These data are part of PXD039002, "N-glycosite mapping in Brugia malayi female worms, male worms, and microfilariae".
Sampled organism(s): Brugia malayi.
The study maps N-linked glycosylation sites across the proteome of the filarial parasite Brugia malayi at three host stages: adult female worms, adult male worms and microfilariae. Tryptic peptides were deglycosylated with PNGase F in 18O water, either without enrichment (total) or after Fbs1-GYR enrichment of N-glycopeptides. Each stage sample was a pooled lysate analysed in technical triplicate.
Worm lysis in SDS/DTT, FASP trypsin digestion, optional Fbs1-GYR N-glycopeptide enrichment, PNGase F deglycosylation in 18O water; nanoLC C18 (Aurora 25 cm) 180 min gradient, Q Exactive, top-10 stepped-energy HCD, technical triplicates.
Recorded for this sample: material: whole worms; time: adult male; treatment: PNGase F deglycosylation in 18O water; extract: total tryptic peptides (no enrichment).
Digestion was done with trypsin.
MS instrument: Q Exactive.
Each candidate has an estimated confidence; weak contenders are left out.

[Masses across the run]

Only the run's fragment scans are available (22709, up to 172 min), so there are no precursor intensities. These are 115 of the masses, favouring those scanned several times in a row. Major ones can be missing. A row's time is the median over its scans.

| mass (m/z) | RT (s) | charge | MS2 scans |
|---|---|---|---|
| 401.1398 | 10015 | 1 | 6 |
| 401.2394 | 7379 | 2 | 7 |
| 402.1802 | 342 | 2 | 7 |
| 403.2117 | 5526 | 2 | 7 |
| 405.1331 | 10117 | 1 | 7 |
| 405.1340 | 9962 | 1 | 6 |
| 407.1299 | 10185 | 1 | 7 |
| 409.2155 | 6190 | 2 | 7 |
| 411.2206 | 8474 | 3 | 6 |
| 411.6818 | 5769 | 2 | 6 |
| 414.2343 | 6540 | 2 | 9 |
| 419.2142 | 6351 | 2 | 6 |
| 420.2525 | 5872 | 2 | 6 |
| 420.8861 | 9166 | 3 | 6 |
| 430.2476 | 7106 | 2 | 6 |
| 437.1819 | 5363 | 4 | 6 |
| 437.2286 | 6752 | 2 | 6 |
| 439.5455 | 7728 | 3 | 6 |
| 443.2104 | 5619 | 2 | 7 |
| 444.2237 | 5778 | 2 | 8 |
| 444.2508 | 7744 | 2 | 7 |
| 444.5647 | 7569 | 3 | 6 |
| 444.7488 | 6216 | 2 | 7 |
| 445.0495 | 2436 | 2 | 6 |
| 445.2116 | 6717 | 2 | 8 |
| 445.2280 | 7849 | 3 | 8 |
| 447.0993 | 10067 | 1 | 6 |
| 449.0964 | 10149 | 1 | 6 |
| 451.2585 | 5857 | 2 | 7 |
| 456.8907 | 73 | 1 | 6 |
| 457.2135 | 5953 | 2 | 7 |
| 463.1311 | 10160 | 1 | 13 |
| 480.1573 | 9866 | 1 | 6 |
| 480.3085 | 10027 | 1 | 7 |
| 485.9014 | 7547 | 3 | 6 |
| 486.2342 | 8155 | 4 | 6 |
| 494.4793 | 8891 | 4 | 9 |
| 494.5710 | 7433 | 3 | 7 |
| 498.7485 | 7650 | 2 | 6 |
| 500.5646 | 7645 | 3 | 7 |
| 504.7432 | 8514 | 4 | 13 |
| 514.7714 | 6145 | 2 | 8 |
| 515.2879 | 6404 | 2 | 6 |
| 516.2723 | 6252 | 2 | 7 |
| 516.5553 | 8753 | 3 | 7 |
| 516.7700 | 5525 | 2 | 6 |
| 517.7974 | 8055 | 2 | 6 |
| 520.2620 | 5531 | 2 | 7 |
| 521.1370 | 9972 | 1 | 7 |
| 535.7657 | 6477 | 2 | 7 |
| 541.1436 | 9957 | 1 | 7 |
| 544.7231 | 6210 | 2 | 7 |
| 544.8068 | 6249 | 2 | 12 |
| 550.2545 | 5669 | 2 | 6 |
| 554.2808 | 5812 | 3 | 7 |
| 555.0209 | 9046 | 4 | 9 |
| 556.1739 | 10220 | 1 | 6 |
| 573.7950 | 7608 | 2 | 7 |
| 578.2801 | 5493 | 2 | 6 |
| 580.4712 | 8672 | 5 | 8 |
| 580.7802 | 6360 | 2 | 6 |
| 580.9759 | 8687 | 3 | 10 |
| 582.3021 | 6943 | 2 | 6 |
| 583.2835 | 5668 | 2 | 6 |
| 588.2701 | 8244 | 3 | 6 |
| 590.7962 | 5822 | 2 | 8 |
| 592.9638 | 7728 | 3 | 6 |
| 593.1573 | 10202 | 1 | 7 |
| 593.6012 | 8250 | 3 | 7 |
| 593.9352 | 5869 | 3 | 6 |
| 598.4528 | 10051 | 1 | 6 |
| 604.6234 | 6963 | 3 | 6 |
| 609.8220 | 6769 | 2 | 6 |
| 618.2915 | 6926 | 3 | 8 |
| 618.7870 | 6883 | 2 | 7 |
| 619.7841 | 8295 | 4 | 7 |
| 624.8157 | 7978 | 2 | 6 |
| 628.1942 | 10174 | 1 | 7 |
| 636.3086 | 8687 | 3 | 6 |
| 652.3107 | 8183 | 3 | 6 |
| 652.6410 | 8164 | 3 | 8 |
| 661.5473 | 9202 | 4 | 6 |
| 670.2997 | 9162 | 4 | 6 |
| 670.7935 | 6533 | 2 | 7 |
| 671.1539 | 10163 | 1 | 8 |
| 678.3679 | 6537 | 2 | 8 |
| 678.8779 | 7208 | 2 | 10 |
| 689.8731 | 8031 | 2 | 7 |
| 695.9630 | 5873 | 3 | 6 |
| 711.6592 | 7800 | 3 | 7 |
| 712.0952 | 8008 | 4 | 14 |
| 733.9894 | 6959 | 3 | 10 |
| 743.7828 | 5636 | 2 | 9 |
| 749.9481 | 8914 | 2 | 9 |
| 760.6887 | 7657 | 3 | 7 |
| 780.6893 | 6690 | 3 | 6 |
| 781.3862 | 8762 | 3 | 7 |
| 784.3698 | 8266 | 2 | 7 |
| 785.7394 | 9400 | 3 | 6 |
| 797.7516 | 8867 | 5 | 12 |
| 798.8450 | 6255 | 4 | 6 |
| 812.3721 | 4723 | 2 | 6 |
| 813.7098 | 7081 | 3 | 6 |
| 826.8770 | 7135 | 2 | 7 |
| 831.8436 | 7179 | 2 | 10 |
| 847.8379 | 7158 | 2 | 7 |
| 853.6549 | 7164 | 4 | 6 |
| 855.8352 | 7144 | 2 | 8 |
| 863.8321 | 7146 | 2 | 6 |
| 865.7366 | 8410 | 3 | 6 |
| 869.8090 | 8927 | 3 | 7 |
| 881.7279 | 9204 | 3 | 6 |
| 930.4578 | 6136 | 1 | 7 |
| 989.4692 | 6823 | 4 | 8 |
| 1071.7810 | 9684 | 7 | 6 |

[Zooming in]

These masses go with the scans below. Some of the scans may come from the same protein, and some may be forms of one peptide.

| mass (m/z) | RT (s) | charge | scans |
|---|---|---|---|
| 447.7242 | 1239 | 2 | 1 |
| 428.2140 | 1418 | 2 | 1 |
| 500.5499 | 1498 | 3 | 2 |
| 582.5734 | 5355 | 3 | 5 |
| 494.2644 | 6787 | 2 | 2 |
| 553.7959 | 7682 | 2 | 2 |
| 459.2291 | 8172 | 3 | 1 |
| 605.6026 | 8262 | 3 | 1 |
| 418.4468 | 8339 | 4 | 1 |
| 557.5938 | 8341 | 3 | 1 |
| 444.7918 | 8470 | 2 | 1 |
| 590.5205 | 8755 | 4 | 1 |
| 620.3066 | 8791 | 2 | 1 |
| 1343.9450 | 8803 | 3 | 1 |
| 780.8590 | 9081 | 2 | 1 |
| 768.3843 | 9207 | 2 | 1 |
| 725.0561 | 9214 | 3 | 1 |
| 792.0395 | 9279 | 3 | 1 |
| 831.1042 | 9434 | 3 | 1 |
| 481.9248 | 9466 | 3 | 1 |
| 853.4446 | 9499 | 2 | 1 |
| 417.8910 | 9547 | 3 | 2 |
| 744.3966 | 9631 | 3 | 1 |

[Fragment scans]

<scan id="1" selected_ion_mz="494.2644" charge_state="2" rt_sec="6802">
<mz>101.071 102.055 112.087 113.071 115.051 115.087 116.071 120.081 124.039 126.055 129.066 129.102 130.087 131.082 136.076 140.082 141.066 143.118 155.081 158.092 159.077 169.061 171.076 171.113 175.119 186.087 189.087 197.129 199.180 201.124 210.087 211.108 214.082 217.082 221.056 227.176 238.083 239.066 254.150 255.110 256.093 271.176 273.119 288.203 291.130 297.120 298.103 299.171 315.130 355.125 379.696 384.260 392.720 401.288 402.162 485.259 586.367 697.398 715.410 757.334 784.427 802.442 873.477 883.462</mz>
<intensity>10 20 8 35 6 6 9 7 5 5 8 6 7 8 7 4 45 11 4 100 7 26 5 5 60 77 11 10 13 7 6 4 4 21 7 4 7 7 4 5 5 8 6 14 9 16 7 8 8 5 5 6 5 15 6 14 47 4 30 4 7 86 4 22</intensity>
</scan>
Possible peptides:
#1 NASEGQLLR | 0.99
Marked peaks:
Imm-Q 101.071
Imm-E 102.055
Imm-R-NH3 112.087
AS-CO internal 131.082
AS-H2O internal 141.066
a2 158.092
AS internal 159.077
b2-NH3 169.061
y1 175.119
b2 186.087
SE-CO internal 189.087
LL-CO internal 199.180
SE internal 217.082
LL internal 227.176
b3-H2O 255.110
b3-NH3 256.093
y2-NH3 271.176
b3 273.119
y2 288.203
EGQ-H2O internal 297.120
GQL internal 299.171
EGQ internal 315.130
y3-NH3 384.260
y7-H2O 2+ 392.720
y3 401.288
b4 402.162
prec-H2O 2+ 485.259
y5 586.367
y6-H2O 697.398
y6 715.410
y7-H2O 784.427
y7 802.442
y8 873.477

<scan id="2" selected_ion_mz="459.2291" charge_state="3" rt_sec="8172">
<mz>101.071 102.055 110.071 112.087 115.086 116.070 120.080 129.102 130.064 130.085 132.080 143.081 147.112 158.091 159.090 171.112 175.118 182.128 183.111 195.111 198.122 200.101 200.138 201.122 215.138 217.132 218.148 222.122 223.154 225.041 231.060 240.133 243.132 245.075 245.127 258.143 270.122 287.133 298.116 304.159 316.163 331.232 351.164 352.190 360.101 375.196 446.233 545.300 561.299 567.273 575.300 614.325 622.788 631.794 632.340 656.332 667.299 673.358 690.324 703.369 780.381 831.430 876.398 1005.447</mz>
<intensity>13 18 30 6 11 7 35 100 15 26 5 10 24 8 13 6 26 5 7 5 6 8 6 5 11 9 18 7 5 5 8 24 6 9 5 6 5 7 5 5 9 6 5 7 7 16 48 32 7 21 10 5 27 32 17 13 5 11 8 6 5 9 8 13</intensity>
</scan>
Possible peptides:
#1 IEKEWDDELAK | 0.99
Marked peaks:
Imm-E 102.055
y1-H2O 129.102
y1-NH3 130.085
y1 147.112
Imm-W 159.090
y2-H2O 200.138
y2-NH3 201.122
a2 215.138
y2 218.148
b2 243.132
y3 331.232
DDE internal 360.101
y9 2+ 567.273
y5 575.300
y10-H2O 2+ 622.788
y10 2+ 631.794
y6 690.324
y7 876.398
y8 1005.447

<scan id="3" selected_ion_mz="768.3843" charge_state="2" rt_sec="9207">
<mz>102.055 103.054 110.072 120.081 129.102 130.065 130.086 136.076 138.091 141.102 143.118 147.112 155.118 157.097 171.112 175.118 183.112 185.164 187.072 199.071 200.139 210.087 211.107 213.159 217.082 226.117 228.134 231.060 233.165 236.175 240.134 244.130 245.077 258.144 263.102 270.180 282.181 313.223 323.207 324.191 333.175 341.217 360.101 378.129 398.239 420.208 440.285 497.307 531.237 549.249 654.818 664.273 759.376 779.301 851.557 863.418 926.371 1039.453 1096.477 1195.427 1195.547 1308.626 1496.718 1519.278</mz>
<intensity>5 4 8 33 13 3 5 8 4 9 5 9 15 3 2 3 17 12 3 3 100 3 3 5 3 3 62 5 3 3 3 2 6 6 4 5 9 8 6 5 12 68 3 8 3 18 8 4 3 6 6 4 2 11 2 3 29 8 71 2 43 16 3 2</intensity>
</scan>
Possible peptides:
#1 NLLVGIFDDESGEK | 0.99
Marked peaks:
Imm-E 102.055
Imm-F 120.081
y1-H2O 129.102
y1-NH3 130.086
GI-CO internal 143.118
y1 147.112
VG internal 157.097
GI internal 171.112
LV-CO internal 185.164
GE internal 187.072
ES-H2O internal 199.071
a2 200.139
b2-NH3 211.107
LV internal 213.159
ES internal 217.082
b2 228.134
DD internal 231.060
DE internal 245.077
y2-H2O 258.144
FD internal 263.102
LVG internal 270.180
a3 313.223
b3-H2O 323.207
b3-NH3 324.191
y3 333.175
b3 341.217
DDE internal 360.101
FDD internal 378.129
y4 420.208
b4 440.285
b5 497.307
y5-H2O 531.237
y5 549.249
y12 2+ 654.818
y6 664.273
prec-H2O 2+ 759.376
y7 779.301
y8 926.371
y9 1039.453
y10 1096.477
y11 1195.547
y12 1308.626

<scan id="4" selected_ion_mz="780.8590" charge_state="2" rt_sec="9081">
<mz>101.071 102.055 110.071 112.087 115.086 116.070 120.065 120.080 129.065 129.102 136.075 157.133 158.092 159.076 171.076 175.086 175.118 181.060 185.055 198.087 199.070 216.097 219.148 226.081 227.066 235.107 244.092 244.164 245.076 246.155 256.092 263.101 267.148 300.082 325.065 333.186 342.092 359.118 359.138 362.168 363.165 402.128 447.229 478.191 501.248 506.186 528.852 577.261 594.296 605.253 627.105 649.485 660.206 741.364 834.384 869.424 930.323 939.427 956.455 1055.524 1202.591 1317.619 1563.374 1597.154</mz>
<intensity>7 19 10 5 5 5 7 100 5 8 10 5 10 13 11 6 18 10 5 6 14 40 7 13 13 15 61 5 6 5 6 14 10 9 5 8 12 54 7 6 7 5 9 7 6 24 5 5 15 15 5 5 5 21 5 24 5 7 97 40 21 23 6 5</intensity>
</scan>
Possible peptides:
#1 NEDFVSQFFNSAR | 0.99
Marked peaks:
Imm-Q 101.071
Imm-E 102.055
Imm-R-NH3 112.087
Imm-F 120.080
y1-NH3 158.092
SA internal 159.076
y1 175.118
a2 216.097
b2-H2O 226.081
b2-NH3 227.066
DF-CO internal 235.107
b2 244.092
ED internal 245.076
y2 246.155
DF internal 263.101
y3 333.186
b3-NH3 342.092
b3 359.118
DFV internal 362.168
SQF internal 363.165
y4 447.229
a4 478.191
b4 506.186
a5 577.261
y5 594.296
b5 605.253
y6 741.364
y7 869.424
y8-NH3 939.427
y8 956.455
y9 1055.524
y10 1202.591
y11 1317.619

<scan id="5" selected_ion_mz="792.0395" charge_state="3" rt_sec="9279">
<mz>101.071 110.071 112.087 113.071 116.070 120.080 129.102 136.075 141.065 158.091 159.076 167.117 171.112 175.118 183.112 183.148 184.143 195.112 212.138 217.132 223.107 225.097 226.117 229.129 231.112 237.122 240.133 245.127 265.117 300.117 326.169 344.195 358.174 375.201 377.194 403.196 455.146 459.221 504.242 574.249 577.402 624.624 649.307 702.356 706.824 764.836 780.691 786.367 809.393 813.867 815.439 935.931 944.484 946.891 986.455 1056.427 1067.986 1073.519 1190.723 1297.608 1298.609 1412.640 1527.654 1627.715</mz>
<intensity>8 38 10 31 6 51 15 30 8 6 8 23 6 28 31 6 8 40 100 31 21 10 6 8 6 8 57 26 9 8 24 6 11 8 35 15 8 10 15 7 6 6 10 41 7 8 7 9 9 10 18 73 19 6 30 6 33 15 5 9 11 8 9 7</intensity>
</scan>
Possible peptides: not identified

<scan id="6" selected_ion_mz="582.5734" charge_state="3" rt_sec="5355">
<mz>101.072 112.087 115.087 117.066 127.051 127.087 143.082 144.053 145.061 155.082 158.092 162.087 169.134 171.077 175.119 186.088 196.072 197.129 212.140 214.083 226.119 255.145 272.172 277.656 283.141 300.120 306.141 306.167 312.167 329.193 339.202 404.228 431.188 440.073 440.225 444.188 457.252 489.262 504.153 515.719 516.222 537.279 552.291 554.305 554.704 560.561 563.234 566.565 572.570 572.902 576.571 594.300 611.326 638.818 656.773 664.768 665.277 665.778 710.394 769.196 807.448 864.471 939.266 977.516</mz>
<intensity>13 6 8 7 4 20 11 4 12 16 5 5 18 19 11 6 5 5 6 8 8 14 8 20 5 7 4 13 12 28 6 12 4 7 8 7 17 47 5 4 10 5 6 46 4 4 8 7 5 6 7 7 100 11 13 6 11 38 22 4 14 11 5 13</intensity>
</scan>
Possible peptides: unassigned

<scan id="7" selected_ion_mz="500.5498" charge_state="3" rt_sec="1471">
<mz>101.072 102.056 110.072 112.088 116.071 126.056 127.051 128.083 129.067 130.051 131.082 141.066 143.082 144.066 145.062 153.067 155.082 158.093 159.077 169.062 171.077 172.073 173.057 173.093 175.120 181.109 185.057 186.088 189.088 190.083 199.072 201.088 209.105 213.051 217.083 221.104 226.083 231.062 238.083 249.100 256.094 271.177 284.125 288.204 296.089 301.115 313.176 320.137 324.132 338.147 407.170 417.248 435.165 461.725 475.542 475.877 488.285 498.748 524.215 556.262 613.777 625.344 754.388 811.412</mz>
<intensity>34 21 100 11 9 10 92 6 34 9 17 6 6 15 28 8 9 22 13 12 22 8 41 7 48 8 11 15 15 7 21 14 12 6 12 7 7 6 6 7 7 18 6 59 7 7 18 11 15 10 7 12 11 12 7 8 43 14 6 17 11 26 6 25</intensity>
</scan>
Possible peptides:
#1 GDTDN[+0.9840]GQGEHAELR | 0.99
Marked peaks:
Imm-Q 101.072
Imm-E 102.056
Imm-H 110.072
Imm-R-NH3 112.088
a2 145.062
y1-NH3 158.093
b2 173.057
AE-CO internal 173.093
y1 175.120
HA-CO internal 181.109
GQ internal 186.088
DT-CO internal 189.088
DT-H2O internal 199.072
AE internal 201.088
HA internal 209.105
DT internal 217.083
DN[+0.9840] internal 231.062
b3-H2O 256.094
y2-NH3 271.177
y2 288.204
N[+0.9840]GQ internal 301.115
y5 2+ 313.176
EHA-H2O internal 320.137
GEH internal 324.132
EHA internal 338.147
y3 417.248
y8-NH3 2+ 461.725
y4 488.285
y9 2+ 498.748
y10 2+ 556.262
y11 2+ 613.777
y5 625.344
y6 754.388
y7 811.412

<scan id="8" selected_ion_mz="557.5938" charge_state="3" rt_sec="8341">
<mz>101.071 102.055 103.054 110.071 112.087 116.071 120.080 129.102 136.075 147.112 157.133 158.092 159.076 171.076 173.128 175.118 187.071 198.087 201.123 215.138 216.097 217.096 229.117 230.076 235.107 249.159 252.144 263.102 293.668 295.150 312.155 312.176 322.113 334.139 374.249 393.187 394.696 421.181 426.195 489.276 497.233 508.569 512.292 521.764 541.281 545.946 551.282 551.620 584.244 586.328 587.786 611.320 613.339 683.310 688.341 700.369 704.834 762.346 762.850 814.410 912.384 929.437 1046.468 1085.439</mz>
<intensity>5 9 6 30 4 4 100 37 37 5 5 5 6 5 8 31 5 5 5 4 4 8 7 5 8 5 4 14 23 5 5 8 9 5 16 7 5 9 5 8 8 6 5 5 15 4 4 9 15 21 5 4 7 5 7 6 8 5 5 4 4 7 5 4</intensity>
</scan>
Possible peptides:
#1 FDAYKEESDPDKAR | 0.99
Marked peaks:
Imm-E 102.055
Imm-R-NH3 112.087
Imm-F 120.080
Imm-Y 136.075
y1-NH3 158.092
DA-CO internal 159.076
y1 175.118
DA internal 187.071
a2 235.107
b2 263.102
y5 2+ 293.668
b3 334.139
y3 374.249
y7 2+ 394.696
y4 489.276
y13 3+ 508.569
y5 586.328
y10 2+ 587.786
y12 2+ 704.834
y13 2+ 762.346
y13 2+ 13C 762.850
y9 1046.468
b9 1085.439

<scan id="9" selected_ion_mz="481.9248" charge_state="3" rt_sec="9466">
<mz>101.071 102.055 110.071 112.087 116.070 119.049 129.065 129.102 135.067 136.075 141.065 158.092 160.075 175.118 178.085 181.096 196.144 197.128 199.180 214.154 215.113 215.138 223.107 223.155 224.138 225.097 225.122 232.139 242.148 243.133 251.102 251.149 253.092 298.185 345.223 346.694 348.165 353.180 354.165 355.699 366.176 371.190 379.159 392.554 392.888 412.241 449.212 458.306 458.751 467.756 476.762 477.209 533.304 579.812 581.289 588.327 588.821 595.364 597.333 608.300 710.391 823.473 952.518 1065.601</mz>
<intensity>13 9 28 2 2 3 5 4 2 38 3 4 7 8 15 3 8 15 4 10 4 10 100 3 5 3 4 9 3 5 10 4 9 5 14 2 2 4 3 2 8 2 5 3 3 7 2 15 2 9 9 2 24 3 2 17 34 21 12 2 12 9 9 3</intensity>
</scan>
Possible peptides:
#1 SYQLEIDHLLGR | 0.99
Marked peaks:
Imm-Q 101.071
Imm-E 102.055
Imm-H 110.071
Imm-R-NH3 112.087
Imm-Y 136.075
y1-NH3 158.092
y1 175.118
QL-CO internal 214.154
y2-NH3 215.113
LE-CO internal 215.138
a2 223.107
HL-CO internal 223.155
DH-CO internal 225.097
LE-H2O internal 225.122
y2 232.139
QL internal 242.148
LE internal 243.133
b2 251.102
HL internal 251.149
DH internal 253.092
y5 2+ 298.185
y3 345.223
y6-H2O 2+ 346.694
QLE-H2O internal 353.180
y6 2+ 355.699
IDH internal 366.176
QLE internal 371.190
b3 379.159
y7 2+ 412.241
y4 458.306
y8-H2O 2+ 467.756
y8 2+ 476.762
y9 2+ 533.304
y10-H2O 2+ 588.327
y10-NH3 2+ 588.821
y5 595.364
y10 2+ 597.333
y6 710.391
y7 823.473
y8 952.518
y9 1065.601

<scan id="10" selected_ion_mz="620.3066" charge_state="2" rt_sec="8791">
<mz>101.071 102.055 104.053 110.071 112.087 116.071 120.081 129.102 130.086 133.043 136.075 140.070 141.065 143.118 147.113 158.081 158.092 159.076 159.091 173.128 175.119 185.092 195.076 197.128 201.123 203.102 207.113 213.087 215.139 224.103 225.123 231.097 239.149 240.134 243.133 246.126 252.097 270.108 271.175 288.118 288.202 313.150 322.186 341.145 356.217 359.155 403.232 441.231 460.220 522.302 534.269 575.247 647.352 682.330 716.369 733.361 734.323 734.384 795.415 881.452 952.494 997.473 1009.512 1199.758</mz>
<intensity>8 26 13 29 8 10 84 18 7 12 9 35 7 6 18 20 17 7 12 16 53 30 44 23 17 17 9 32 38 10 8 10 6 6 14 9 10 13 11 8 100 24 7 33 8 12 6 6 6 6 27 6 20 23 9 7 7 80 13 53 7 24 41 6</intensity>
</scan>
Possible peptides:
#1 ETGAFSLMDLR | 0.99
Marked peaks:
a1 102.055
Imm-M 104.053
Imm-R-NH3 112.087
Imm-F 120.081
TG-H2O internal 141.065
y1-NH3 158.092
TG internal 159.076
SL-CO internal 173.128
y1 175.119
SL internal 201.123
a2 203.102
b2-H2O 213.087
b2 231.097
b3-H2O 270.108
y2-NH3 271.175
b3 288.118
y2 288.202
b4-H2O 341.145
b4 359.155
y3 403.232
y7 2+ 441.231
y4 534.269
b6-H2O 575.247
y5 647.352
y6-H2O 716.369
y6 734.384
y7 881.452
y8 952.494
y9 1009.512

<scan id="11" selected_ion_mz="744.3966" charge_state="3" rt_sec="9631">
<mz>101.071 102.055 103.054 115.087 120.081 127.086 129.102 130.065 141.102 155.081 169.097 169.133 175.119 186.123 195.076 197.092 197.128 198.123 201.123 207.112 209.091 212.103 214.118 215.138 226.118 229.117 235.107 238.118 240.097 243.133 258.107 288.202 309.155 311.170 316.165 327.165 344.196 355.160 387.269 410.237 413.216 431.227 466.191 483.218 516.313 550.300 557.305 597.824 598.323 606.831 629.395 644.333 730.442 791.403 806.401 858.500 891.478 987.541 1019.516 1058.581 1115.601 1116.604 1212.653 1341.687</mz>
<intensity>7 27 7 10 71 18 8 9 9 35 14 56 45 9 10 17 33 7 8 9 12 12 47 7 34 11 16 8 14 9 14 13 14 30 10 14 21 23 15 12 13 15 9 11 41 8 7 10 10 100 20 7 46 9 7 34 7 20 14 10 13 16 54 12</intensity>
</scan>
Possible peptides:
#1 VNPVFSFVEPGAEQTIEVIR | 0.99
Marked peaks:
Imm-Q 101.071
Imm-E 102.055
Imm-F 120.081
PG-CO internal 127.086
PG internal 155.081
PV-CO internal 169.133
y1 175.119
a2 186.123
b2-NH3 197.092
PV internal 197.128
VE-CO internal 201.123
FS-CO internal 207.112
NP internal 212.103
b2 214.118
TI internal 215.138
PGA internal 226.118
VE internal 229.117
FS internal 235.107
EQ-H2O internal 240.097
IE internal 243.133
EQ internal 258.107
y2 288.202
b3 311.170
PVF internal 344.196
EPGA internal 355.160
y3 387.269
b4 410.237
PVFS internal 431.227
PGAEQ internal 483.218
y4 516.313
b5 557.305
y11-H2O 2+ 597.824
y11-H2O 2+ 13C 598.323
y11 2+ 606.831
y5 629.395
b6 644.333
y6 730.442
b7 791.403
y7 858.500
y8 987.541
b9 1019.516
y9 1058.581
y10 1115.601
y10 13C 1116.604
y11 1212.653
y12 1341.687

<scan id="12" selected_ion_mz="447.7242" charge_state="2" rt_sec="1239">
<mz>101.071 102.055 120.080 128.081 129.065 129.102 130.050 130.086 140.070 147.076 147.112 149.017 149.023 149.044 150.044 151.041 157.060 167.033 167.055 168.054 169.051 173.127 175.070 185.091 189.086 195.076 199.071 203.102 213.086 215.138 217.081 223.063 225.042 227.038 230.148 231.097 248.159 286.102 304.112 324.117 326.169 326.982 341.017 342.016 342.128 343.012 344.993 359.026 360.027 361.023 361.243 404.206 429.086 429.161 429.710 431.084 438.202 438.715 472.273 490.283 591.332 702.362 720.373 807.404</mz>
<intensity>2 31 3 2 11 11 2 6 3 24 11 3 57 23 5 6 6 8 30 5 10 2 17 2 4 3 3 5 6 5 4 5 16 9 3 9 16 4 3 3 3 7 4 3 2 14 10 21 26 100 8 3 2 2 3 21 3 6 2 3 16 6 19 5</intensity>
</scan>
Possible peptides:
#1 SSETELTK | 0.99
Marked peaks:
Imm-E 102.055
y1-H2O 129.102
y1-NH3 130.086
a2 147.076
y1 147.112
b2-H2O 157.060
b2 175.070
y2-H2O 230.148
y2 248.159
b3-H2O 286.102
b3 304.112
y3 361.243
y7 2+ 404.206
prec-H2O 2+ 438.715
y4-H2O 472.273
y4 490.283
y5 591.332
y6-H2O 702.362
y6 720.373
y7 807.404

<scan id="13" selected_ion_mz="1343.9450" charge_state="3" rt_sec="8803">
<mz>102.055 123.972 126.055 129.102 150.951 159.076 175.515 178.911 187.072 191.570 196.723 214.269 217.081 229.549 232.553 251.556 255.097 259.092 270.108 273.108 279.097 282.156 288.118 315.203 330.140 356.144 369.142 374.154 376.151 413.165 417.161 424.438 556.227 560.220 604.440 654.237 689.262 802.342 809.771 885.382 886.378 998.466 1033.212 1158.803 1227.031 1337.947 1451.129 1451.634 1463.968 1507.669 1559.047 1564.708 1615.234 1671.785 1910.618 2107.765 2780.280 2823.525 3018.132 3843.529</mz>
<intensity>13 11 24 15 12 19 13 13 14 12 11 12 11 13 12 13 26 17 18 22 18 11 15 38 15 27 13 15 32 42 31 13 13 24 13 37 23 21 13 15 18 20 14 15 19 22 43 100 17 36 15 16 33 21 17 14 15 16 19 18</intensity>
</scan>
Possible peptides:
#1 [+42.0106]-TETGEEITLLPYDYDIGDDGGGKDTETGDGTSNAGKPAK | 0.60
Marked peaks:
Imm-E 102.055
y1-H2O 129.102
b2-H2O 255.097
ETG-H2O internal 270.108
b2 273.108
ETG internal 288.118
y3 315.203
SNAG internal 330.140
b3-H2O 356.144
b3 374.154
PYD internal 376.151
b4-H2O 413.165
ETGE internal 417.161
b5 560.220
PYDYD internal 654.237
b6 689.262
b7 802.342
b8-H2O 885.382
b9-H2O 998.466
prec-H2O 3+ 1337.947
y29 2+ 1451.129
y29 2+ 13C 1451.634
y30 2+ 1507.669

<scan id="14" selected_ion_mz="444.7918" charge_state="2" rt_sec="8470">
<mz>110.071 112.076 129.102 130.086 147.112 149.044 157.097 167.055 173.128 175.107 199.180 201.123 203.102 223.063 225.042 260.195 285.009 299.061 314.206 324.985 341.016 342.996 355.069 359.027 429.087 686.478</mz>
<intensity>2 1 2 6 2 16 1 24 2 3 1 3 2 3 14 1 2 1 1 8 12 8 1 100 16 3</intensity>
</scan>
Possible peptides:
#1 TTSLLLLK | 0.90
Marked peaks:
y1-H2O 129.102
y1-NH3 130.086
y1 147.112
a2 175.107
b2 203.102
y2 260.195
y6 686.478

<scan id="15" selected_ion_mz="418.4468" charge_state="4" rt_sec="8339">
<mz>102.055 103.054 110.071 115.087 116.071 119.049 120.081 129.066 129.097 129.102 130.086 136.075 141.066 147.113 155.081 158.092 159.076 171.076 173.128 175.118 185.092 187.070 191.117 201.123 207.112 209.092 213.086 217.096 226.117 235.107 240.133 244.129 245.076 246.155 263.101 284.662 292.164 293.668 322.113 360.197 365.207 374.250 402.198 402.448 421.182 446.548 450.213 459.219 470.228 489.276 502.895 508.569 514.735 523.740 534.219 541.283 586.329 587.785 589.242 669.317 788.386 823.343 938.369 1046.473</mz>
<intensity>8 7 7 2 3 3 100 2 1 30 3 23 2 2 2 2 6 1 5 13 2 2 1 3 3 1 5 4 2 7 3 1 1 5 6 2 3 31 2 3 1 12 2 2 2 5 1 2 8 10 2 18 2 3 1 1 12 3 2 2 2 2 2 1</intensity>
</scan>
Same neutral mass as scan 8, at another charge and at about the same time. Recurring here: that scan's y1, y3, y4, y5, y5 2+, y9, y10 2+ and y13 3+.
Possible peptides:
#1 FDAYKEESDPDKAR | 0.99
Marked peaks:
Imm-E 102.055
Imm-F 120.081
Imm-Y 136.075
y1-NH3 158.092
DA-CO internal 159.076
y1 175.118
DP-CO internal 185.092
DA internal 187.070
DP internal 213.086
a2 235.107
DK internal 244.129
y2 246.155
b2 263.101
y5-H2O 2+ 284.662
YK internal 292.164
y5 2+ 293.668
y3 374.250
y11 3+ 446.548
y8-H2O 2+ 450.213
y8 2+ 459.219
y12 3+ 470.228
y4 489.276
y13 3+ 508.569
y9-H2O 2+ 514.735
y9 2+ 523.740
b9-H2O 2+ 534.219
y5 586.329
y10 2+ 587.785
y11 2+ 669.317
y7 788.386
y9 1046.473

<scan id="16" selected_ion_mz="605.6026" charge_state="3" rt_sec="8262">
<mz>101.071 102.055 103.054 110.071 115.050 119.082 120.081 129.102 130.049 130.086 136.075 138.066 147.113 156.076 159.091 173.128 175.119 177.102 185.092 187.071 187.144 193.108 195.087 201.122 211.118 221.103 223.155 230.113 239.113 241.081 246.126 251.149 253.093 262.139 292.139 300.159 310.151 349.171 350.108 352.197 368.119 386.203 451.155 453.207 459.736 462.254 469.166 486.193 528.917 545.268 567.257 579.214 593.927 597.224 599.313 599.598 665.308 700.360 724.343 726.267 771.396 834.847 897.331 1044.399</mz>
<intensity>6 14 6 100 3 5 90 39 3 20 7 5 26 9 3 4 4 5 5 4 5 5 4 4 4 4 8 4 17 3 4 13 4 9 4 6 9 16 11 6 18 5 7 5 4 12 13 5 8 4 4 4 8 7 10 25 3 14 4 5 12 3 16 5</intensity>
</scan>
Possible peptides:
#1 DDHTQEGGGFATHLSDK | 0.99
Marked peaks:
Imm-Q 101.071
Imm-E 102.055
Imm-H 110.071
GG internal 115.050
Imm-F 120.081
y1-H2O 129.102
y1-NH3 130.086
y1 147.113
LS-CO internal 173.128
EG internal 187.071
LS internal 201.122
HT-CO internal 211.118
HT-H2O internal 221.103
HL-CO internal 223.155
TQ internal 230.113
HT internal 239.113
HL internal 251.149
DH internal 253.093
y2 262.139
ATH-H2O internal 292.139
y5 2+ 300.159
ATH internal 310.151
y3 349.171
b3-H2O 350.108
THL internal 352.197
b3 368.119
y7 2+ 386.203
b4-H2O 451.155
HLSD internal 453.207
y8 2+ 459.736
y4 462.254
b4 469.166
y15 3+ 528.917
y11 2+ 545.268
y16 3+ 567.257
b5-H2O 579.214
b5 597.224
y5 599.313
prec-H2O 3+ 599.598
y13-NH3 2+ 665.308
y6 700.360
y14 2+ 724.343
b6 726.267
y7 771.396
b16 2+ 834.847
b9 897.331
b10 1044.399

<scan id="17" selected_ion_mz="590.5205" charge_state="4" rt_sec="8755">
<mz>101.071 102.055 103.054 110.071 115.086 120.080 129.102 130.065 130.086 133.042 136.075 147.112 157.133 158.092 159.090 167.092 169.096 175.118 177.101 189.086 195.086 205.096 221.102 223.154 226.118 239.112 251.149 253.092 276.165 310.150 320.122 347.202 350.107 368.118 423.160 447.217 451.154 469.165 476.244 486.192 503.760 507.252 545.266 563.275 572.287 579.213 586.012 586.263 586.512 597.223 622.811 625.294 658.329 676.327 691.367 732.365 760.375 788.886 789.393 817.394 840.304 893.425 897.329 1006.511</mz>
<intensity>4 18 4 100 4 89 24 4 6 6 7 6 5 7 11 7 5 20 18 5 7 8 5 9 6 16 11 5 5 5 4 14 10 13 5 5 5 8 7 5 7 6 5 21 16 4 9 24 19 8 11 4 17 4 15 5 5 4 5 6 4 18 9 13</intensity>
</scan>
Relative to scan 16, the neutral mass is about 544.27 Da heavier. Shared peaks include scan 16's b3, b4, b5 and b9. Moved by the same mass, divided by the ion's charge: that scan's y1 to 691.367 (y6 here), y3 to 893.425 (y8 here), y4 to 1006.511 (y9 here), y5 2+ to 572.287 (y10 2+ here), y7 2+ to 658.329 (y12 2+ here).
Possible peptides:
#1 DDHTQEGGGFATHLSDKSEATR | 0.99
Marked peaks:
Imm-Q 101.071
Imm-E 102.055
Imm-H 110.071
Imm-F 120.080
y1-NH3 158.092
y1 175.118
GF-CO internal 177.101
GF internal 205.096
HT-H2O internal 221.102
HL-CO internal 223.154
HT internal 239.112
HL internal 251.149
DH internal 253.092
y2 276.165
ATH internal 310.150
y3 347.202
b3-H2O 350.107
b3 368.118
y8 2+ 447.217
b4-H2O 451.154
b4 469.165
y4 476.244
y9 2+ 503.760
y14 3+ 507.252
y16 3+ 545.266
y5 563.275
y10 2+ 572.287
b5-H2O 579.213
prec-H2O 4+ 586.012
prec-NH3 4+ 586.263
prec-NH3 4+ 13C 586.512
b5 597.223
y11 2+ 622.811
y12 2+ 658.329
y6 691.367
y14 2+ 760.375
y15 2+ 788.886
y15 2+ 13C 789.393
y16 2+ 817.394
b8 840.304
y8 893.425
b9 897.329
y9 1006.511

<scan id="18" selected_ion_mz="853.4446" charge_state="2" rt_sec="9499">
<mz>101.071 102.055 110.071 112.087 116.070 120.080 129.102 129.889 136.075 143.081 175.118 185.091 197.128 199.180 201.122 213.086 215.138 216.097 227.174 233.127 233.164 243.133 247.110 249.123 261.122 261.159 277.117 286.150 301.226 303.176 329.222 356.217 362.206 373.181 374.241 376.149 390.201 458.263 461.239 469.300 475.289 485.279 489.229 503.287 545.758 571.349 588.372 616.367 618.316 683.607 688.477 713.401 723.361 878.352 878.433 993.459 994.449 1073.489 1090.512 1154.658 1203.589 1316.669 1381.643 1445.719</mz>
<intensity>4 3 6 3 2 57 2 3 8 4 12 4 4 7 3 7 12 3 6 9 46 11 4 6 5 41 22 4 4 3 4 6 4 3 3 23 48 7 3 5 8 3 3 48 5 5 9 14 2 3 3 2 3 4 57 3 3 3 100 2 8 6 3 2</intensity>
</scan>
Possible peptides:
#1 LFELLPDPYDISQR | 0.99
Marked peaks:
Imm-Q 101.071
Imm-E 102.055
Imm-R-NH3 112.087
Imm-F 120.080
Imm-Y 136.075
y1 175.118
PD-CO internal 185.091
LL-CO internal 199.180
IS internal 201.122
PD internal 213.086
EL-CO internal 215.138
SQ internal 216.097
LL internal 227.174
PY-CO internal 233.127
a2 233.164
EL internal 243.133
FE-CO internal 249.123
PY internal 261.122
b2 261.159
FE internal 277.117
y2-NH3 286.150
y2 303.176
ELL internal 356.217
a3 362.206
y3-NH3 373.181
DPY internal 376.149
b3 390.201
a4 475.289
b4-H2O 485.279
PYDI internal 489.229
b4 503.287
y9 2+ 545.758
a5 588.372
b5 616.367
y5 618.316
y12 2+ 723.361
y7 878.433
y8 993.459
y9-NH3 1073.489
y9 1090.512
b10 1203.589
b11 1316.669
y12 1445.719

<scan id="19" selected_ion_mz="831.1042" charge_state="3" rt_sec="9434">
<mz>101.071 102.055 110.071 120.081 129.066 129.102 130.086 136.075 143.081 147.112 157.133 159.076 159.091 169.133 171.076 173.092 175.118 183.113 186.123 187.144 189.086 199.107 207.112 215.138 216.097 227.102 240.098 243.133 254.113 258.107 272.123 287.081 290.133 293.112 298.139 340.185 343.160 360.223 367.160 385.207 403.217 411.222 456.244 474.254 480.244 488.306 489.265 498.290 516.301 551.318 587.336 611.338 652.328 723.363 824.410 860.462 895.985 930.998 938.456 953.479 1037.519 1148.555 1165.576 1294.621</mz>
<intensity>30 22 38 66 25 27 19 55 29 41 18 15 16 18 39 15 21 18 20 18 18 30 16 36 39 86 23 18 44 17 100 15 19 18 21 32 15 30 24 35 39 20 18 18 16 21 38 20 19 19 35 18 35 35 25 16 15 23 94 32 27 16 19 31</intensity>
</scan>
Possible peptides:
#1 TSTLIAPELSAIEQVNTAYENVK | 0.99
Marked peaks:
Imm-Q 101.071
Imm-E 102.055
y1-H2O 129.102
y1-NH3 130.086
Imm-Y 136.075
y1 147.112
SA internal 159.076
b2-H2O 171.076
TA internal 173.092
TL-CO internal 187.144
b2 189.086
PE-CO internal 199.107
TL internal 215.138
NT internal 216.097
PE internal 227.102
EQ-H2O internal 240.098
EL internal 243.133
EQ internal 258.107
b3-H2O 272.123
b3 290.133
YE internal 293.112
APE internal 298.139
PEL internal 340.185
ENV internal 343.160
y3 360.223
b4-H2O 385.207
b4 403.217
IAPE internal 411.222
a5 488.306
y4 489.265
b5-H2O 498.290
b5 516.301
b6 587.336
PELSAI internal 611.338
y5 652.328
y6 723.363
y7 824.410
y8 938.456
y9 1037.519
y10-NH3 1148.555
y10 1165.576
y11 1294.621

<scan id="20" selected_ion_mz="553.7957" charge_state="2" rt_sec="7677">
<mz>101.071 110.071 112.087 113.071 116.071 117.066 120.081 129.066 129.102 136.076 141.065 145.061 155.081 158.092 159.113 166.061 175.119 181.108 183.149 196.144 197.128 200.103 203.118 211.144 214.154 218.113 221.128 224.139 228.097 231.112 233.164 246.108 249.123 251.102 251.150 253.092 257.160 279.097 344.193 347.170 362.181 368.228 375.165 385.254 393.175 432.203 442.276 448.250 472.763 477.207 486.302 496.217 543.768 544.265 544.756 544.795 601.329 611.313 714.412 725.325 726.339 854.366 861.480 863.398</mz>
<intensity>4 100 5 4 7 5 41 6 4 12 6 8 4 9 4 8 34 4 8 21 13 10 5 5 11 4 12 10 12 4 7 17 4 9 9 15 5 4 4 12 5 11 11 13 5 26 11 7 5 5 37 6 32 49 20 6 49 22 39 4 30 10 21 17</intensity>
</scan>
Possible peptides:
#1 SGTFIDTPIR | 0.99
Marked peaks:
Imm-R-NH3 112.087
a2 117.066
Imm-F 120.081
b2 145.061
y1-NH3 158.092
y1 175.119
a3 218.113
b3-H2O 228.097
b3 246.108
y3-NH3 368.228
b4-H2O 375.165
y3 385.254
b4 393.175
y8-H2O 2+ 472.763
y4 486.302
y5 601.329
y6 714.412
y7 861.480
Probable co-eluting peptide: QLHDYSSVR, 2+, precursor 552.78. Ions: y4 448.250, y5 611.313, y6 726.339, y7 863.398

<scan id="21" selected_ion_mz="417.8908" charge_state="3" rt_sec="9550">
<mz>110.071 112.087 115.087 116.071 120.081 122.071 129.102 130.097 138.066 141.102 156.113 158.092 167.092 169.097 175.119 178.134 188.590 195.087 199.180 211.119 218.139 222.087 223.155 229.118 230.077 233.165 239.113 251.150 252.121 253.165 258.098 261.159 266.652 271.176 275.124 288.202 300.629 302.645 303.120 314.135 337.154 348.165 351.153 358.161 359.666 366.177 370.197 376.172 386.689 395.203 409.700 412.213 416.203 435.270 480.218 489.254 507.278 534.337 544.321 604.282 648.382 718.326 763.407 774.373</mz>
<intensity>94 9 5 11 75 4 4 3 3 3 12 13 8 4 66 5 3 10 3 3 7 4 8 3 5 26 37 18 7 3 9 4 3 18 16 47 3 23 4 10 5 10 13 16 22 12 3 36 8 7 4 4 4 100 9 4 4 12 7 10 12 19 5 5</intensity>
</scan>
Possible peptides:
#1 THHLDNVFIR | 0.99
Marked peaks:
Imm-H 110.071
Imm-R-NH3 112.087
Imm-F 120.081
y1-NH3 158.092
y1 175.119
b3 2+ 188.590
a2 211.119
y3 2+ 218.139
HL-CO internal 223.155
LD internal 229.118
DN internal 230.077
FI-CO internal 233.165
b2 239.113
HL internal 251.150
FI internal 261.159
y2-NH3 271.176
HH internal 275.124
y2 288.202
b5 2+ 302.645
b6-NH3 2+ 351.153
b3-H2O 358.161
b6 2+ 359.666
HLD internal 366.177
b3 376.172
prec-NH3 3+ 412.213
y3 435.270
HLDN internal 480.218
b4 489.254
y8 2+ 507.278
y4 534.337
b5 604.282
y5 648.382
b6 718.326
y6 763.407

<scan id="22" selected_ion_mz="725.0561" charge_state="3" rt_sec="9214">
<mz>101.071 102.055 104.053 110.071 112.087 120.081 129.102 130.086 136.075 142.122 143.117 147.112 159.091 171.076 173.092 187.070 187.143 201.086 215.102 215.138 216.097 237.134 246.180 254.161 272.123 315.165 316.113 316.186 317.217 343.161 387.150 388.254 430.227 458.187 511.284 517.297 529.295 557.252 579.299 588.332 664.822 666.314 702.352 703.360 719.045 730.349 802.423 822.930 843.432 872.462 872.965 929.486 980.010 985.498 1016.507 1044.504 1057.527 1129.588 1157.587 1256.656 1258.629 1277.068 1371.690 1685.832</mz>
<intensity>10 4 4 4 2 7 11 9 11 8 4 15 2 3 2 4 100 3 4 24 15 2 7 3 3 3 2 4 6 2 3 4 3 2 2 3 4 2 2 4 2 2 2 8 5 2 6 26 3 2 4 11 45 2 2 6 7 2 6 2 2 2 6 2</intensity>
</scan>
Possible peptides:
#1 TITNVPRPESYLVDAEAAVK | 0.99
Marked peaks:
Imm-E 102.055
Imm-R-NH3 112.087
y1-H2O 129.102
y1-NH3 130.086
Imm-Y 136.075
y1 147.112
AE-CO internal 173.092
DA internal 187.070
a2 187.143
AE internal 201.086
VD internal 215.102
b2 215.138
TN internal 216.097
y2 246.180
PR internal 254.161
AEA internal 272.123
TNV internal 315.165
DAE internal 316.113
b3 316.186
y3 317.217
AEAA internal 343.161
DAEA internal 387.150
y4 388.254
b4 430.227
b5-H2O 511.284
y5 517.297
b5 529.295
y6 588.332
y7 703.360
prec-H2O 3+ 719.045
PRPESY internal 730.349
y8 802.423
y15 2+ 822.930
y16 2+ 872.462
y16 2+ 13C 872.965
y17 2+ 929.486
y18 2+ 980.010
b11 1258.629

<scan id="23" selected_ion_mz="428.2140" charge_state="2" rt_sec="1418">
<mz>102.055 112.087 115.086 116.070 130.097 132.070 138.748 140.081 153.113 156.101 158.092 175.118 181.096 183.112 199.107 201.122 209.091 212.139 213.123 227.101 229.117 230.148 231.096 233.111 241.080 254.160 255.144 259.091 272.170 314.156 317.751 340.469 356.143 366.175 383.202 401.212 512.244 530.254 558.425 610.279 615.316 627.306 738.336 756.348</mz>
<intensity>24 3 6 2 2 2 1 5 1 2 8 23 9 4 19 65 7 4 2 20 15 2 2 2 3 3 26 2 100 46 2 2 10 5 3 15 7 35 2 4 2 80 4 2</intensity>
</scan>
Possible peptides:
#1 VEPEEPR | 0.99
Marked peaks:
Imm-E 102.055
Imm-R-NH3 112.087
y1-NH3 158.092
y1 175.118
EP-CO internal 199.107
a2 201.122
EP-H2O internal 209.091
EP internal 227.101
b2 229.117
EE-CO internal 231.096
EE-H2O internal 241.080
y2-H2O 254.160
y2-NH3 255.144
EE internal 259.091
y2 272.170
y5 2+ 314.156
EPE internal 356.143
y3-H2O 383.202
y3 401.212
y4-H2O 512.244
y4 530.254
y5-NH3 610.279
y5 627.306
y6-H2O 738.336
y6 756.348

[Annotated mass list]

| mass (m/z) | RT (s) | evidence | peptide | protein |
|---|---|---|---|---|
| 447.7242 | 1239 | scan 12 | SSETELTK | Bma-iftb-1 |
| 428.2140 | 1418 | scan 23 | VEPEEPR | Bm10549 (A0A0K0INM4) |
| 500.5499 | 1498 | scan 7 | GDTDN[+0.9840]GQGEHAELR | Bm10549 (A0A0K0INM4) |
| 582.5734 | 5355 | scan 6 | unassigned | - |
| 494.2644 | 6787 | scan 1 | NASEGQLLR | Bm10549 (A0A0K0INM4) |
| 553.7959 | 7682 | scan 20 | SGTFIDTPIR | Uncharacterized protein (A8NSY6) |
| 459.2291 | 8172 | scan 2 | IEKEWDDELAK | NADH dehydrogenase [ubiquinone] 1 beta subcomplex subunit 9 (A0A0J9Y8R0) |
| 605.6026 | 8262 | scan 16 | DDHTQEGGGFATHLSDK | Bm10549 (A0A0K0INM4) |
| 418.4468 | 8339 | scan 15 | FDAYKEESDPDKAR | NADH dehydrogenase [ubiquinone] 1 beta subcomplex subunit 9 (A0A0J9Y8R0) |
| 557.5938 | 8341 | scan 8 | FDAYKEESDPDKAR | NADH dehydrogenase [ubiquinone] 1 beta subcomplex subunit 9 (A0A0J9Y8R0) |
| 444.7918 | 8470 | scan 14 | TTSLLLLK | Bma-dhc-1 |
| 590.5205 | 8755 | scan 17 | DDHTQEGGGFATHLSDKSEATR | Bm10549 (A0A0K0INM4) |
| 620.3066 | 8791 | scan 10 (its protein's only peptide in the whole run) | ETGAFSLMDLR | bma-memo-1 (rests on one peptide) |
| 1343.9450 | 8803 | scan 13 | [+42.0106]-TETGEEITLLPYDYDIGDDGGGKDTETGDGTSNAGKPAK (uncertain) | Bm10549 (A0A0K0INM4), if the peptide is right |
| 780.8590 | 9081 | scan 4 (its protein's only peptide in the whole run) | NEDFVSQFFNSAR | Bma-ubxn-2 (rests on one peptide) |
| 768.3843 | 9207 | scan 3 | NLLVGIFDDESGEK | 1810034M08Rik protein, putative (A0A0H5S2X3) |
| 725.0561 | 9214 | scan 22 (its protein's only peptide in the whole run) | TITNVPRPESYLVDAEAAVK | Bma-tre-3.3 (rests on one peptide) |
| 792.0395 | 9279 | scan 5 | unassigned | - |
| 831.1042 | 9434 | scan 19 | TSTLIAPELSAIEQVNTAYENVK | Bma-dhc-1 |
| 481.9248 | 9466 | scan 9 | SYQLEIDHLLGR | Bma-dhc-1 |
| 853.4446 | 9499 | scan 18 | LFELLPDPYDISQR | 1810034M08Rik protein, putative (A0A0H5S2X3) |
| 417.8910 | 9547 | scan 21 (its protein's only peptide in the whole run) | THHLDNVFIR | bma-snr-1 (rests on one peptide) |
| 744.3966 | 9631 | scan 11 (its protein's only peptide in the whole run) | VNPVFSFVEPGAEQTIEVIR | Protein-lysine N-methyltransferase BM_Bm3685 (A0A1I9GDF6) (rests on one peptide) |

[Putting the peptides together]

- Scans 1, 7, 16, 17 and 23: 5 peptides of Bm10549 (Bm10549, A0A0K0INM4). These scans cover residues 41-85 and 100-106 of its 359 residues. Scan 13 may belong here too.
- Scans 2, 8 and 15: 2 peptides of NADH dehydrogenase [ubiquinone] 1 beta subcomplex subunit 9 (Bm2237, A0A0J9Y8R0). These scans cover residues 51-64 and 140-150 of its 165 residues.
- Scans 3 and 18: 2 peptides of 1810034M08Rik protein, putative (Bm6162, A0A0H5S2X3). These scans cover residues 20-33 and 125-138 of its 195 residues.
- Scans 9, 14 and 19: 3 peptides of Dynein heavy chain, cytoplasmic (Bma-dhc-1, A0A1P6C721). These scans cover residues 106-113, 494-516 and 3853-3864 of its 4582 residues.